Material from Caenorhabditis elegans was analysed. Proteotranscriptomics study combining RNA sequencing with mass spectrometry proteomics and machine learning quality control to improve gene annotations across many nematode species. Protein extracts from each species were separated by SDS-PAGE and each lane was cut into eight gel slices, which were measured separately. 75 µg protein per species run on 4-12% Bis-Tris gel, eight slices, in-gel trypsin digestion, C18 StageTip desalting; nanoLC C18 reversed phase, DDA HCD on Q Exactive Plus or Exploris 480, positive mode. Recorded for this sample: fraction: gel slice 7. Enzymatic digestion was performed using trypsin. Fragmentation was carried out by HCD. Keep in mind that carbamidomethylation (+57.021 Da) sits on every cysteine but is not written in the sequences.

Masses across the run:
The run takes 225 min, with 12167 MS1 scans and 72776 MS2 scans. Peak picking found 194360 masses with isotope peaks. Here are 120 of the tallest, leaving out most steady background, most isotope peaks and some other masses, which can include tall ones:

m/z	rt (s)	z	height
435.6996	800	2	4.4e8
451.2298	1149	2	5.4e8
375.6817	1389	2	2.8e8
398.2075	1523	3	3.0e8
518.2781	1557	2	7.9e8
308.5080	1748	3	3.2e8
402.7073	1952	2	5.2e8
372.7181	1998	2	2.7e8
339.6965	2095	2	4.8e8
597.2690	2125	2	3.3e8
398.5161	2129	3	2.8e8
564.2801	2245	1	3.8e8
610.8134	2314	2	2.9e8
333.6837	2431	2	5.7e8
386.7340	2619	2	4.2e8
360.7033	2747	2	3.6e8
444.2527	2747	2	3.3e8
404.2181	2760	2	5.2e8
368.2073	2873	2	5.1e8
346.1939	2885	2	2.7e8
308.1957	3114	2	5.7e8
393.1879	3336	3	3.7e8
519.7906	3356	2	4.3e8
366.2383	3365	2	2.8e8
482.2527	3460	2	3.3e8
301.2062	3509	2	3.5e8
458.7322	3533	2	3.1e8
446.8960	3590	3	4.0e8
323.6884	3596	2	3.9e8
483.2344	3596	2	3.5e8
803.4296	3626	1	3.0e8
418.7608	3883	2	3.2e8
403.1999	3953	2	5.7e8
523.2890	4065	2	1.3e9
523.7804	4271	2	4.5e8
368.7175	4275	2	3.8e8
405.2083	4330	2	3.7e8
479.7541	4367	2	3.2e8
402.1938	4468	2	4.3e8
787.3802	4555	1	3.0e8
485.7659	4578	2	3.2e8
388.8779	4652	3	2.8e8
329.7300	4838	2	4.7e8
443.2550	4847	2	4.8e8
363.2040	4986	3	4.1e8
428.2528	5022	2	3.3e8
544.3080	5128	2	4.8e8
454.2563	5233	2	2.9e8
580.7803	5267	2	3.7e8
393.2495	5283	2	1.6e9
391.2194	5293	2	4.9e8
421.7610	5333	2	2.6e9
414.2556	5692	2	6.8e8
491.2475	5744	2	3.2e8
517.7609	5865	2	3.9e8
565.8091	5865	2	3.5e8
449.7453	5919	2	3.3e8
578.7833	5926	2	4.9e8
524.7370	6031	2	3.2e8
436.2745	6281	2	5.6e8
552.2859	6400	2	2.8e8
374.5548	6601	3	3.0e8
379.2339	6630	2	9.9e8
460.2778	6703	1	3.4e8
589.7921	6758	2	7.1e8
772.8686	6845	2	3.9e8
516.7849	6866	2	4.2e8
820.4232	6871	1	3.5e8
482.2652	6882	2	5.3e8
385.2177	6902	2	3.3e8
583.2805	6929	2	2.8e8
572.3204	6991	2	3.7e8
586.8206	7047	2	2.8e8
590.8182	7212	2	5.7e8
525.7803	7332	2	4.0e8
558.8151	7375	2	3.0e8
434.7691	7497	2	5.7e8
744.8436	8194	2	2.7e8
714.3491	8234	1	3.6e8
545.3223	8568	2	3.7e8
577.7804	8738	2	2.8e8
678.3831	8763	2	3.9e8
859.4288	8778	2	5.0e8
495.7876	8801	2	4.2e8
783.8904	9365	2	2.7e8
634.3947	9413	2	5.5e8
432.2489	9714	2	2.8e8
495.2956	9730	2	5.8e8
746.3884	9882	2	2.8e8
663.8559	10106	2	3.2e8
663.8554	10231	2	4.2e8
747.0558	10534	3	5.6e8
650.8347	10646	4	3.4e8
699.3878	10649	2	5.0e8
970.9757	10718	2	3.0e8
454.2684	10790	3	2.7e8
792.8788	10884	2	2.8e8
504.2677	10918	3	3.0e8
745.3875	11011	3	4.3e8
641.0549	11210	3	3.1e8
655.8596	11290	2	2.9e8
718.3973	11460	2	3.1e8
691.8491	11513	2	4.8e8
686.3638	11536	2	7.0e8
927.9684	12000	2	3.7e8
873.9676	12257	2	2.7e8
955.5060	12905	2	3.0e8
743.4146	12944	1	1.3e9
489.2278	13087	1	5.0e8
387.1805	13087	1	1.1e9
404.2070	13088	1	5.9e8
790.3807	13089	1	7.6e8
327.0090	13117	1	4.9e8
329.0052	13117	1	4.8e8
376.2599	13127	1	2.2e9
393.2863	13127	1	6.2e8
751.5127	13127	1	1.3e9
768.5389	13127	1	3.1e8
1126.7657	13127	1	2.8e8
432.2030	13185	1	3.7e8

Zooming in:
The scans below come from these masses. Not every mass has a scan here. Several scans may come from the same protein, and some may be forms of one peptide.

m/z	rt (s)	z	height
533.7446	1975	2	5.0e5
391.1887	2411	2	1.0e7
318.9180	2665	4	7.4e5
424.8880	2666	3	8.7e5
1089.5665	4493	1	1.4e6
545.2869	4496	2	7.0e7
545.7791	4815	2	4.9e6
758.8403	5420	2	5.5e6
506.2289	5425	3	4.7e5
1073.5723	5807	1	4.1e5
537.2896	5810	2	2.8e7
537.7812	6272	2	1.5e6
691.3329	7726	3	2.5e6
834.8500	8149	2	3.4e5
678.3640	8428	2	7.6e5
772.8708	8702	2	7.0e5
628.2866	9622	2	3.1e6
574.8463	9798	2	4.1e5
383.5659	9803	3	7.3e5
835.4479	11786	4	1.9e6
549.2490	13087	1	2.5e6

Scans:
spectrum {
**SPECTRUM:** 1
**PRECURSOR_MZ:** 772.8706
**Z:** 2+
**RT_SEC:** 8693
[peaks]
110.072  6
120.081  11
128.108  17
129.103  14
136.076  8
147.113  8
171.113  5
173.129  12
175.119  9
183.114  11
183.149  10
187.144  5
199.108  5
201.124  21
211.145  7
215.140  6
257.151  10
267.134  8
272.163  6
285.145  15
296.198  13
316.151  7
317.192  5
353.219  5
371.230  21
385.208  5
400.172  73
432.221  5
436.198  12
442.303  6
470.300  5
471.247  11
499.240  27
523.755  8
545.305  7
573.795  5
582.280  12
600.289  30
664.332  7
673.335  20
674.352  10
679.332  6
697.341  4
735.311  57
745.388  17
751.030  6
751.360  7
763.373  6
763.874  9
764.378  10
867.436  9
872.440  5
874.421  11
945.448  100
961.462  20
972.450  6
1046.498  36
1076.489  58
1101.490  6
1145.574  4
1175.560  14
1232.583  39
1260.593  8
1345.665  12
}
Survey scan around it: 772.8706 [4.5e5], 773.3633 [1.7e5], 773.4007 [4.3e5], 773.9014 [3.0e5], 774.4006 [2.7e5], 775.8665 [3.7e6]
Peptide: (ac)-IEDVTPIPSDCTR (strong)
Fragment assignments:
945.448	y8
400.172	b3
735.311	y6
1046.498	y9
600.289	b5
499.240	b4
201.124	VT internal
128.108	a1
285.145	b2
436.198	y3
173.129	VT-CO internal
582.280	b5-H2O
183.114	VT-H2O internal
471.247	a4
183.149	PI-CO internal
257.151	a2
175.119	y1
267.134	b2-H2O
1260.593	y11
523.755	y9^2
316.151	DVT internal
211.145	PI internal
679.332	b6-H2O
199.108	TP internal
171.113	TP-CO internal
697.341	b6
1145.574	y10

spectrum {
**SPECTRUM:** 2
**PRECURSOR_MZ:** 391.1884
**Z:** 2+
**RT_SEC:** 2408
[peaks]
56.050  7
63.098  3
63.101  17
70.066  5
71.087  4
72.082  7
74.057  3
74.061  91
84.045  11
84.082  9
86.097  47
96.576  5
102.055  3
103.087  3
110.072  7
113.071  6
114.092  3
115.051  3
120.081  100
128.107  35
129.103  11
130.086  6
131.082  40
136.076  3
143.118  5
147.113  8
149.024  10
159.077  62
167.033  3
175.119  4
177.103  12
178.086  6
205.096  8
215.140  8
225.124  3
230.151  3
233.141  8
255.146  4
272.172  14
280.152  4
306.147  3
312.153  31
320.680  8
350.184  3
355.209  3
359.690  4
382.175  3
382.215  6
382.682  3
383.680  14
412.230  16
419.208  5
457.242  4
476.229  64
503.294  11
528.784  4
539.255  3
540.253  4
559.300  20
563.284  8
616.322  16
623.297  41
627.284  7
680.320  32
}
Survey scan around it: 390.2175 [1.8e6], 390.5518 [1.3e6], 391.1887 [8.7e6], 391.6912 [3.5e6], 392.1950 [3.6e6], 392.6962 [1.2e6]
Peptide: TGFGM(ox)PR (very strong)
Fragment assignments:
120.081	F immonium
74.061	a1
476.229	y4
159.077	b2
623.297	y5
131.082	a2
680.320	y6
312.153	y5^2
559.300	y5-CH4SO
412.230	y4-CH4SO
616.322	y6-CH4SO
272.172	y2
177.103	GF-CO internal
205.096	GF internal
419.208	y3
70.066	P immonium
280.152	y5-CH4SO^2
175.119	y1
255.146	y2-NH3
306.147	b3
355.209	y3-CH4SO

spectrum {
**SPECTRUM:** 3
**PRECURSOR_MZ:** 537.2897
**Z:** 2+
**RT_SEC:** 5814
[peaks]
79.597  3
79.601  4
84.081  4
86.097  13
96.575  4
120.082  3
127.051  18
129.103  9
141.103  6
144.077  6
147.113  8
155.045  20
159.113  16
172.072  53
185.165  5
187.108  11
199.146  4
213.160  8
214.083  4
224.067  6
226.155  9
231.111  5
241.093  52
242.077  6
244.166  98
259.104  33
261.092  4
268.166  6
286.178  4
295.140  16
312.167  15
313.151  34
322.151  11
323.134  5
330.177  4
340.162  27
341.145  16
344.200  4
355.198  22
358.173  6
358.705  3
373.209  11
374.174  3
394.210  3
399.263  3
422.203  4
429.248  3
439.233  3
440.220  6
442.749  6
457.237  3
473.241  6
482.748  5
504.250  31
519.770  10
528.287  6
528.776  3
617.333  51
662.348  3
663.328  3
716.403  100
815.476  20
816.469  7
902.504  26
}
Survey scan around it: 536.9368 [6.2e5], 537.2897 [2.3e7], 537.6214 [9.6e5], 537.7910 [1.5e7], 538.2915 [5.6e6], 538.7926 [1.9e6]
Peptide: GNSVVIMEPK (very strong)
Fragment assignments:
716.403	y6
244.166	y2
172.072	b2
241.093	b3-H2O
617.333	y5
259.104	b3
504.250	y4
340.162	b4-H2O
902.504	y8
355.198	y3-H2O
155.045	b2-NH3
815.476	y7
159.113	SV-CO internal
341.145	b4-NH3
86.097	L/I immonium
187.108	SV internal
373.209	y3
226.155	y2-H2O
129.103	y1-H2O
147.113	y1
213.160	VI internal
528.287	p-H2O^2
358.173	b4
442.749	y8-H2O^2
268.166	SVV-H2O internal
242.077	b3-NH3
473.241	VIME internal
144.077	a2
185.165	VI-CO internal
231.111	a3
286.178	SVV internal
344.200	VIM internal
84.081	K-NH3 immonium
199.146	VV internal
330.177	a4
261.092	ME internal
439.233	b5-H2O
399.263	SVVI internal
374.174	IME internal
429.248	a5
358.705	y6^2
457.237	b5
528.776	p-NH3^2

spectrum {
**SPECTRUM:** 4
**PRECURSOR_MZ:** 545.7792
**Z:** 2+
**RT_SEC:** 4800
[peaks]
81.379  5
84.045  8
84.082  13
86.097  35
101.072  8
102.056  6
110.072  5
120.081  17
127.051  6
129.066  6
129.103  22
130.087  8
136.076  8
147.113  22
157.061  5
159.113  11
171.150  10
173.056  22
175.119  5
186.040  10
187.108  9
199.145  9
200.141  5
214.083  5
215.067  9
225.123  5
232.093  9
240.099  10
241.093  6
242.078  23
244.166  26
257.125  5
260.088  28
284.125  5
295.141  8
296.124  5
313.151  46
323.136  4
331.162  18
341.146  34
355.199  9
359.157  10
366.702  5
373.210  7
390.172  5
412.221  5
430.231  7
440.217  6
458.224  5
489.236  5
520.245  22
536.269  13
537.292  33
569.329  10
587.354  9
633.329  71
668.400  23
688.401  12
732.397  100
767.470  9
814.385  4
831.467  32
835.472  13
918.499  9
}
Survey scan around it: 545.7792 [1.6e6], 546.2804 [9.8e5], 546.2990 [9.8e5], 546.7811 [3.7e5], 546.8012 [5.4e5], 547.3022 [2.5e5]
Relative to scan 3, this peptide measures about 16.98 Da heavier. Shared peaks include scan 3's y1, y2 and y3.
Peptide: GN(deam)SVVIM(ox)EPK (very strong)
Fragment assignments:
732.397	y6
633.329	y5
86.097	L/I immonium
341.146	b4-H2O
831.467	y7
260.088	b3
244.166	y2
242.078	b3-H2O
668.400	y6-CH4SO
173.056	b2
129.103	y1-H2O
520.245	y4
147.113	y1
331.162	a4
84.082	K-NH3 immonium
159.113	SV-CO internal
569.329	y5-CH4SO
359.157	b4
171.150	VV-CO internal
767.470	y7-CH4SO
918.499	y8
187.108	SV internal
199.145	VV internal
355.199	y3-H2O
232.093	a3
130.087	y1-NH3
84.045	E-H2O immonium
430.231	a5
373.210	y3
102.056	E immonium
440.217	b5-H2O
458.224	b5
489.236	VIM(ox)E internal
390.172	IM(ox)E internal
366.702	y6^2

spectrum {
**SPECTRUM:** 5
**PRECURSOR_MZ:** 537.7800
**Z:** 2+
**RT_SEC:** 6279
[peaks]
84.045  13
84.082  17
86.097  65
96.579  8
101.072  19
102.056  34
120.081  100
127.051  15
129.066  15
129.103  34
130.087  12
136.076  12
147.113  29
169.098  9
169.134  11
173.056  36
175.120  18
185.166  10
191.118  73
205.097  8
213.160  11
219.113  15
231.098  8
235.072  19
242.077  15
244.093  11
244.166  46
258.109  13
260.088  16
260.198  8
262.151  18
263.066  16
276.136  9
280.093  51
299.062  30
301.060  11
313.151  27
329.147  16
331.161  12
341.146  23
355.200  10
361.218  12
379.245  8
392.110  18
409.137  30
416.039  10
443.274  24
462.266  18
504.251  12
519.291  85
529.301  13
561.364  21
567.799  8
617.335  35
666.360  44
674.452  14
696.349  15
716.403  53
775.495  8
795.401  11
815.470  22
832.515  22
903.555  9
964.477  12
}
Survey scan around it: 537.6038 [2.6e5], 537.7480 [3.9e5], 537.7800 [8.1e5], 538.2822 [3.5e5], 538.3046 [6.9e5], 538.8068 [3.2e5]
Relative to scan 3, the neutral mass is about 0.98 Da heavier. Shared peaks include that scan's y1, y2, y4, y5, y6 and y7. Moved by the same mass: that scan's b2 to 173.056, b3 to 260.088.
Peptide: GN(deam)SVVIMEPK (very strong)
Fragment assignments:
86.097	L/I immonium
716.403	y6
244.166	y2
173.056	b2
617.335	y5
102.056	E immonium
129.103	y1-H2O
147.113	y1
341.146	b4-H2O
815.470	y7
84.082	K-NH3 immonium
260.088	b3
242.077	b3-H2O
84.045	E-H2O immonium
130.087	y1-NH3
504.251	y4
355.200	y3-H2O

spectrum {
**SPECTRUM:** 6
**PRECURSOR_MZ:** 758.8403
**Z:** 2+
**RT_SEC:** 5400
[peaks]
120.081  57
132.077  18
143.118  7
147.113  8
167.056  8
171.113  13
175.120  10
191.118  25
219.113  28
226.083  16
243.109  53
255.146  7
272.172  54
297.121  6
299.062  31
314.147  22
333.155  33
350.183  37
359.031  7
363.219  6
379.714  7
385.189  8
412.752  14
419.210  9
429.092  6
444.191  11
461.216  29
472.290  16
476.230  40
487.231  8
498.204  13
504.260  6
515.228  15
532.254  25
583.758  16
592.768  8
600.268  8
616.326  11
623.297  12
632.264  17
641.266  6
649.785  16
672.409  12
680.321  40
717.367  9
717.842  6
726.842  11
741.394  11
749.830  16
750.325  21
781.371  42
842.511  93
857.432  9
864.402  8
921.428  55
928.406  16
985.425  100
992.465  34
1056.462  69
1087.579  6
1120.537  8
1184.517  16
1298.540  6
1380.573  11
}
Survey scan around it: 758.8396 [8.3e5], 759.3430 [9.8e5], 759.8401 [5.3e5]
Against scan 2, this peptide measures about 735.30 Da heavier. The peaks in common include that scan's y1, y2, y3, y4, y5 and y6.
Peptide: FANQAGM(ox)TGFGM(ox)PR (very strong)
Fragment assignments:
985.425	y9
1056.462	y10
120.081	F immonium
921.428	y9-CH4SO
272.172	y2
243.109	NQ internal
781.371	y7
476.230	y4
680.321	y6
992.465	y10-CH4SO
333.155	b3
461.216	b4
219.113	b2
532.254	b5
191.118	a2
314.147	ANQ internal
750.325	p-NH3^2
649.785	y12^2
928.406	y8
1184.517	y11
583.758	y11-H2O^2
749.830	p-H2O^2
515.228	b5-NH3
623.297	y5
726.842	p-CH4SO^2
444.191	b4-NH3
616.326	y6-CH4SO
175.120	y1
717.367	y7-CH4SO
419.210	y3
864.402	y8-CH4SO
592.768	y11^2
255.146	y2-NH3
504.260	a5
641.266	y12-NH3^2

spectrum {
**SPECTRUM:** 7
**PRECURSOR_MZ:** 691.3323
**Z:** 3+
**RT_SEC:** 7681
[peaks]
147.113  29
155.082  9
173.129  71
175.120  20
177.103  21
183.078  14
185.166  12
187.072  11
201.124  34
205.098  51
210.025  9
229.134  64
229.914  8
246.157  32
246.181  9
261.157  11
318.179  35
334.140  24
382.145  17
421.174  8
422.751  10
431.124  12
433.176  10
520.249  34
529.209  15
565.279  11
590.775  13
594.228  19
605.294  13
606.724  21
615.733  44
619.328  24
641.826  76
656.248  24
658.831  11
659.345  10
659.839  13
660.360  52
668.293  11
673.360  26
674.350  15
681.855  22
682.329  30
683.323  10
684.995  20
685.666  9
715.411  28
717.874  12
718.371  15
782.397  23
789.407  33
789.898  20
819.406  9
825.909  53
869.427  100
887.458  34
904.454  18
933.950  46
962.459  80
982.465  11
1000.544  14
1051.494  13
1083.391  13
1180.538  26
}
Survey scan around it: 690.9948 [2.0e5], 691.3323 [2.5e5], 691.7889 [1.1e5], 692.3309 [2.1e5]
Peptide: no reliable match

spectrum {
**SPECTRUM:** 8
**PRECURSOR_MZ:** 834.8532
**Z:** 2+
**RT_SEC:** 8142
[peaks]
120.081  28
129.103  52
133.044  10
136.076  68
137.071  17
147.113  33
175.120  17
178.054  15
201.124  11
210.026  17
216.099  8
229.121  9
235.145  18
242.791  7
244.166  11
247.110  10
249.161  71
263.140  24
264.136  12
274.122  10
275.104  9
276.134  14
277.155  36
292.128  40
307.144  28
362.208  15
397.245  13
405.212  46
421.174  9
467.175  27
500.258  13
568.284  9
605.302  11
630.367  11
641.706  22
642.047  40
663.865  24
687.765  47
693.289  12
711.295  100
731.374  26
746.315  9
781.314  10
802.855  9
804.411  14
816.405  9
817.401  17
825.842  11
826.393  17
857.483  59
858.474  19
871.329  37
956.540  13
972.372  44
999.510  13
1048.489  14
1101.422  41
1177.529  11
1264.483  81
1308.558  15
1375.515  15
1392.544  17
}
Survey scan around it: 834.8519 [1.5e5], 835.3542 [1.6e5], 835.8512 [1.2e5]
Peptide: LYQYETCPFCCK (very strong)
Fragment assignments:
711.295	y5
1264.483	y9
249.161	a2
136.076	Y immonium
129.103	y1-H2O
687.765	y10-H2O^2
405.212	b3
972.372	y7
1101.422	y8
292.128	YQ internal
871.329	y6
277.155	b2
147.113	y1
307.144	y2
120.081	F immonium
467.175	y3
1392.544	y10
1375.515	y10-NH3
264.136	YQ-CO internal
825.842	p-H2O^2
133.044	C(cam) immonium
421.174	QYE internal
568.284	b4

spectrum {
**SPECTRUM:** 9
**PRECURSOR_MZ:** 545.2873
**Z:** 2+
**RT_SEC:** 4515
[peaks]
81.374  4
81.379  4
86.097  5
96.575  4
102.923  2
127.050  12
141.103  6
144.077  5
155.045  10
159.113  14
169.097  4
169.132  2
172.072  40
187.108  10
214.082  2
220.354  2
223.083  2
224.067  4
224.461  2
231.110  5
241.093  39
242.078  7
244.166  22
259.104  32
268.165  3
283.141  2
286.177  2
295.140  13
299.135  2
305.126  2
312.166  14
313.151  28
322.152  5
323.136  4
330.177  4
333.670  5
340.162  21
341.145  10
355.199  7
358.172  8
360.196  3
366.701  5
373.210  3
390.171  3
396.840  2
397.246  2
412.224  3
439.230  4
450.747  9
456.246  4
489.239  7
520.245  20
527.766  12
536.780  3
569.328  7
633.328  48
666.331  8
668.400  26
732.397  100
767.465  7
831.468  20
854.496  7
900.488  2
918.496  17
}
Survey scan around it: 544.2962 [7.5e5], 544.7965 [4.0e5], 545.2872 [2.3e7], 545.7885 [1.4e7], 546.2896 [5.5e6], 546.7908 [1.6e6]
Relative to scan 4, the neutral mass is about 0.98 Da lighter. The peaks in common include scan 4's y2, y3, y4, y5, y6, y6^2, y7 and y8. Shifted by that mass: that scan's b2 to 172.072, b3 to 259.104, b4 to 358.172.
Peptide: GNSVVIM(ox)EPK (very strong)
Fragment assignments:
732.397	y6
633.328	y5
172.072	b2
241.093	b3-H2O
259.104	b3
668.400	y6-CH4SO
244.166	y2
340.162	b4-H2O
520.245	y4
831.468	y7
918.496	y8
159.113	SV-CO internal
155.045	b2-NH3
341.145	b4-NH3
187.108	SV internal
450.747	y8-H2O^2
358.172	b4
767.465	y7-CH4SO
854.496	y8-CH4SO
355.199	y3-H2O
569.328	y5-CH4SO
489.239	VIM(ox)E internal
242.078	b3-NH3
86.097	L/I immonium
366.701	y6^2
231.110	a3
144.077	a2
169.097	SV-H2O internal
439.230	b5-H2O
456.246	y4-CH4SO
330.177	a4
373.210	y3
268.165	SVV-H2O internal
360.196	VIM(ox) internal
390.171	IM(ox)E internal
900.488	y8-H2O
286.177	SVV internal

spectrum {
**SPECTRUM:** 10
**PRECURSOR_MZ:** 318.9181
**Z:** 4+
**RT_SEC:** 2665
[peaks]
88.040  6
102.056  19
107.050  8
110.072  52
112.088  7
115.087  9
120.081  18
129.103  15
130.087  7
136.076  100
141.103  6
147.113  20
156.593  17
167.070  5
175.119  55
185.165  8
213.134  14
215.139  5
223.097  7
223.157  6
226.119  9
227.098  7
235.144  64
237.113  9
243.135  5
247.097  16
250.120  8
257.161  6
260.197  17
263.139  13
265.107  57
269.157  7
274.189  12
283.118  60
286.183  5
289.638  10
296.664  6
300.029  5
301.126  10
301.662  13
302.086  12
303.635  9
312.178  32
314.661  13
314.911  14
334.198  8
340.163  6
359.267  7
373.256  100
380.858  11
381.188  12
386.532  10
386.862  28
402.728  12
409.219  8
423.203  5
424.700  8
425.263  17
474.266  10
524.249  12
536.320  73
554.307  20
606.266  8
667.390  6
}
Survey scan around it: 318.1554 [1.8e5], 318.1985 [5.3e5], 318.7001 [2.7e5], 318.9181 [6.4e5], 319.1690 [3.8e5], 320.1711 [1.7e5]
Peptide: PQNEHIELHR (very strong)
Fragment assignments:
175.119	y1
110.072	H immonium
312.178	y2
554.307	y4
102.056	E immonium
425.263	y3
156.593	y2^2
314.911	p-NH3^4+i
213.134	y3^2
314.661	p-NH3^4
402.728	y6^2
226.119	b2
303.635	b5^2
606.266	b5
424.700	b7^2
334.198	y5^2
112.088	R-NH3 immonium
340.163	b3
667.390	y5

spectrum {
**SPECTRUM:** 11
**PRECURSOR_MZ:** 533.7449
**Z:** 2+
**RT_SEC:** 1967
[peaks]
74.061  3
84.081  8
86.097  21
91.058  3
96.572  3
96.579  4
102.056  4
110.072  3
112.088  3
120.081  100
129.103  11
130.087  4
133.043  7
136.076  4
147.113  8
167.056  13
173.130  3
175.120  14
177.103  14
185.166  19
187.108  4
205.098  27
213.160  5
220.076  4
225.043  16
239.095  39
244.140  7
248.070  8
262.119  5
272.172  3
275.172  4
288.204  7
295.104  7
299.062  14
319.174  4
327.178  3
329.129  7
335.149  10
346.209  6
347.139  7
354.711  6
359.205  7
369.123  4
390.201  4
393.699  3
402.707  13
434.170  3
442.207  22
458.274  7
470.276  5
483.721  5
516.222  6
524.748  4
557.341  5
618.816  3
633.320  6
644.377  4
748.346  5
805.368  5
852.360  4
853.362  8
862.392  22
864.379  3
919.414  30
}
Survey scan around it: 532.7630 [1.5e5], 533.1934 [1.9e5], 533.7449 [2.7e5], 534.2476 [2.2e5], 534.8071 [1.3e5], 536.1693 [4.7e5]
Peptide: FGGGDDTAAGAK (very strong)
Fragment assignments:
120.081	F immonium
919.414	y11
205.098	b2
862.392	y10
177.103	a2
129.103	y1-H2O
147.113	y1
84.081	K-NH3 immonium
633.320	y7
346.209	y4
262.119	b3
748.346	y8
805.368	y9
130.087	y1-NH3
275.172	y3
74.061	T immonium
434.170	b5

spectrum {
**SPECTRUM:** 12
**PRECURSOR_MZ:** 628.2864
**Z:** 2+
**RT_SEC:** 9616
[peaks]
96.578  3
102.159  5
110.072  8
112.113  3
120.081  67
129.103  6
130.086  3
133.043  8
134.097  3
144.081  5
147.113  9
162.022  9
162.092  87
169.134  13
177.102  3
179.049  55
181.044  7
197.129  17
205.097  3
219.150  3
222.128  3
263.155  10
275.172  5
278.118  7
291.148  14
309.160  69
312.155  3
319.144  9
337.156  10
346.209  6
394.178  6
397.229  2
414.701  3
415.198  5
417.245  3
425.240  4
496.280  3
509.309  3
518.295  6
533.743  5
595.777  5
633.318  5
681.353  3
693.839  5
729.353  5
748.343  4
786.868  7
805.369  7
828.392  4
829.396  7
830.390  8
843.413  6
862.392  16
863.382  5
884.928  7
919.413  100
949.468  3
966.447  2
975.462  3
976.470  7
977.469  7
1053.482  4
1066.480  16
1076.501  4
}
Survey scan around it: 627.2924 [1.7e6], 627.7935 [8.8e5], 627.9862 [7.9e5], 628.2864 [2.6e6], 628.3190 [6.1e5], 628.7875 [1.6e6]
Compared with scan 11, this peptide measures about 189.08 Da heavier. Recurring here: scan 11's y1, y3, y4, y7, y8, y9, y10 and y11. Shifted by that mass: scan 11's b2 to 394.178 (b3 here).
Peptide: (ac)-FFGGGDDTAAGAK (strong)
Fragment assignments:
919.413	y11
162.092	a1
309.160	a2
120.081	F immonium
862.392	y10
1066.480	y12
337.156	b2
319.144	b2-H2O
147.113	y1
805.369	y9
129.103	y1-H2O
346.209	y4
518.295	y6
394.178	b3
275.172	y3
533.743	y12^2
633.318	y7
748.343	y8
130.086	y1-NH3
205.097	FG internal
177.102	FG-CO internal
417.245	y5

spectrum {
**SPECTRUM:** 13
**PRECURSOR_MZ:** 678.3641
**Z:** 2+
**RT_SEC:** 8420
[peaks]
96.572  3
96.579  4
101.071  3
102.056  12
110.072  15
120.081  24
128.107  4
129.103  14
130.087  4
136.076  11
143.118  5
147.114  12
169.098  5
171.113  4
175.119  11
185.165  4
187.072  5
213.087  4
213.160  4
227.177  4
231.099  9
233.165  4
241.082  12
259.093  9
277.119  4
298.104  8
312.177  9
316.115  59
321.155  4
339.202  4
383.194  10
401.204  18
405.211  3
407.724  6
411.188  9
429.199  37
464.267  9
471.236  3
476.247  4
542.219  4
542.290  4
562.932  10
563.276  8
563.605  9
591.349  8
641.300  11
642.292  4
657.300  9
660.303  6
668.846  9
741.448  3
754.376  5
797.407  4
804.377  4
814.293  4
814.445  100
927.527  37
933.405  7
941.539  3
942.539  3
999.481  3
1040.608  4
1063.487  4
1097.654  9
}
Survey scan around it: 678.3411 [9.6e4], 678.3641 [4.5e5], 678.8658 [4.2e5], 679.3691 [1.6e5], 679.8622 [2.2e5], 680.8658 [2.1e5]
Peptide: (ac)-SEGIIPIQAGSNK (strong)
Fragment assignments:
814.445	y8
316.115	b3
429.199	b4
927.527	y9
401.204	a4
129.103	y1-H2O
147.114	y1
102.056	a1
241.082	b2-H2O
411.188	b4-H2O
464.267	y9^2
259.093	b2
231.099	a2
298.104	b3-H2O
407.724	y8^2
187.072	EG internal
143.118	GI-CO internal
130.087	y1-NH3
476.247	y5
339.202	PIQ internal
227.177	II internal
1040.608	y10
171.113	GI internal
405.211	y4
101.071	Q immonium

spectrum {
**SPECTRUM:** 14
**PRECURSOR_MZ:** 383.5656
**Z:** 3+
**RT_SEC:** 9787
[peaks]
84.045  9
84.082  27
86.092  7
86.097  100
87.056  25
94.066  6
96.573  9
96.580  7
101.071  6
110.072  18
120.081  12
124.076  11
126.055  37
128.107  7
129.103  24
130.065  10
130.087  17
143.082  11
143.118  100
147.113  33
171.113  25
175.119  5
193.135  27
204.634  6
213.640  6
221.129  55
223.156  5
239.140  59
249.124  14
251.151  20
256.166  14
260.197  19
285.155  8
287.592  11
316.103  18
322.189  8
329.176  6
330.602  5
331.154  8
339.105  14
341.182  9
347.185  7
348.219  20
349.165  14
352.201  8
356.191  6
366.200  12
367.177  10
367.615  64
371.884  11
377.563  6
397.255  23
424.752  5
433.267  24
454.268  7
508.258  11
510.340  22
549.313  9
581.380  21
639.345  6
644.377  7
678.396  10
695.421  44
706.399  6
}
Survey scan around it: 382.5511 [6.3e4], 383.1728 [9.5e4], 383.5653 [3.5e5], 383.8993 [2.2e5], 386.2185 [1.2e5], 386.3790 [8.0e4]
Peptide: (ac)-QLGINALHIK (strong)
Fragment assignments:
86.097	L/I immonium
695.421	y6
147.113	y1
84.082	K-NH3 immonium
87.056	N immonium
433.267	y8^2
129.103	y1-H2O
397.255	y3
510.340	y4
581.380	y5
348.219	y6^2
260.197	y2
110.072	H immonium
130.087	y1-NH3
256.166	a2
143.082	a1
678.396	y6-NH3
341.182	b3
84.045	Q-NH3 immonium
322.189	ALH internal
285.155	GIN internal
454.268	b4
101.071	Q immonium
356.191	GINA internal
377.563	p-H2O^3
639.345	b6
424.752	y8-NH3^2

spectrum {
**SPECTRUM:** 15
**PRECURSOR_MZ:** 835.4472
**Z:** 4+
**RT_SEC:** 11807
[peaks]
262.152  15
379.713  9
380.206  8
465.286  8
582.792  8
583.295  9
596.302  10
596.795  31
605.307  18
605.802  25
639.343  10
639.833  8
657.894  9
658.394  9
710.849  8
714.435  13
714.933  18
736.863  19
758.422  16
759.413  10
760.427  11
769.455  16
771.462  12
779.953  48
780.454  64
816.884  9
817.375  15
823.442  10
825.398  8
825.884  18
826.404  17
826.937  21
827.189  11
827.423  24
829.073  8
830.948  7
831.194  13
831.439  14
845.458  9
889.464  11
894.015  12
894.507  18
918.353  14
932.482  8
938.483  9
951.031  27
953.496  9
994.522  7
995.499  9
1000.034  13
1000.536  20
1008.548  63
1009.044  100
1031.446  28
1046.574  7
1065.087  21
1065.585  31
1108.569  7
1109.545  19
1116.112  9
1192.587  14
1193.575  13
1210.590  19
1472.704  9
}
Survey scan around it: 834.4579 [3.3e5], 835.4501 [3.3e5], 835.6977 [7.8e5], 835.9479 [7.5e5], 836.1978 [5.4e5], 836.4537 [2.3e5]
Peptide: no reliable match

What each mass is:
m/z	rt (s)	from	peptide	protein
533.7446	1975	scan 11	FGGGDDTAAGAK	glrx-10
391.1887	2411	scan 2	TGFGM(ox)PR	clik-1
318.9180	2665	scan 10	PQNEHIELHR	Ribosome biogenesis protein NSA2 homolog (G5EFH0)
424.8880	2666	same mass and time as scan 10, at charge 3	PQNEHIELHR	Ribosome biogenesis protein NSA2 homolog (G5EFH0)
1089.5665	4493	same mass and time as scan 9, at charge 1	GNSVVIM(ox)EPK	snr-7
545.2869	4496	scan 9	GNSVVIM(ox)EPK	snr-7
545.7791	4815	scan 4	GN(deam)SVVIM(ox)EPK	snr-7
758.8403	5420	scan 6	FANQAGM(ox)TGFGM(ox)PR	clik-1
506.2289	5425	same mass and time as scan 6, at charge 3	FANQAGM(ox)TGFGM(ox)PR	clik-1
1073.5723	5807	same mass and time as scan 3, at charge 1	GNSVVIMEPK	snr-7
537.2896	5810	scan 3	GNSVVIMEPK	snr-7
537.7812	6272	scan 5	GN(deam)SVVIMEPK	snr-7
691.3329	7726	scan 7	not assigned	-
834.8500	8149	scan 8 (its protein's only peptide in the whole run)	LYQYETCPFCCK	pges-2 (rests on one peptide)
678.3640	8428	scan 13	(ac)-SEGIIPIQAGSNK	clik-1
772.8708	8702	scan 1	(ac)-IEDVTPIPSDCTR	rps-14
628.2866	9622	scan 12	(ac)-FFGGGDDTAAGAK	glrx-10
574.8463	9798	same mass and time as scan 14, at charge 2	(ac)-QLGINALHIK	rps-14
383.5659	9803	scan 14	(ac)-QLGINALHIK	rps-14
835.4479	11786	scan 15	not assigned	-
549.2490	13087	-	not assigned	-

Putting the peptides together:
- Scans 1 and 14: 2 peptides of Small ribosomal subunit protein uS11 (rps-14, P48150, Caenorhabditis elegans). These scans cover residues 88-97 and 130-142 of its 152 residues.
- Scans 2, 6 and 13: 3 peptides of Calponin-like protein OV9M (clik-1, Q23050, Caenorhabditis elegans). These scans cover residues 99-111 and 250-263 of its 406 residues.
- Scans 11 and 12: 2 peptides of Glutaredoxin-1 (glrx-10, Q9N456, Caenorhabditis elegans). These scans cover residues 79-91 of its 105 residues.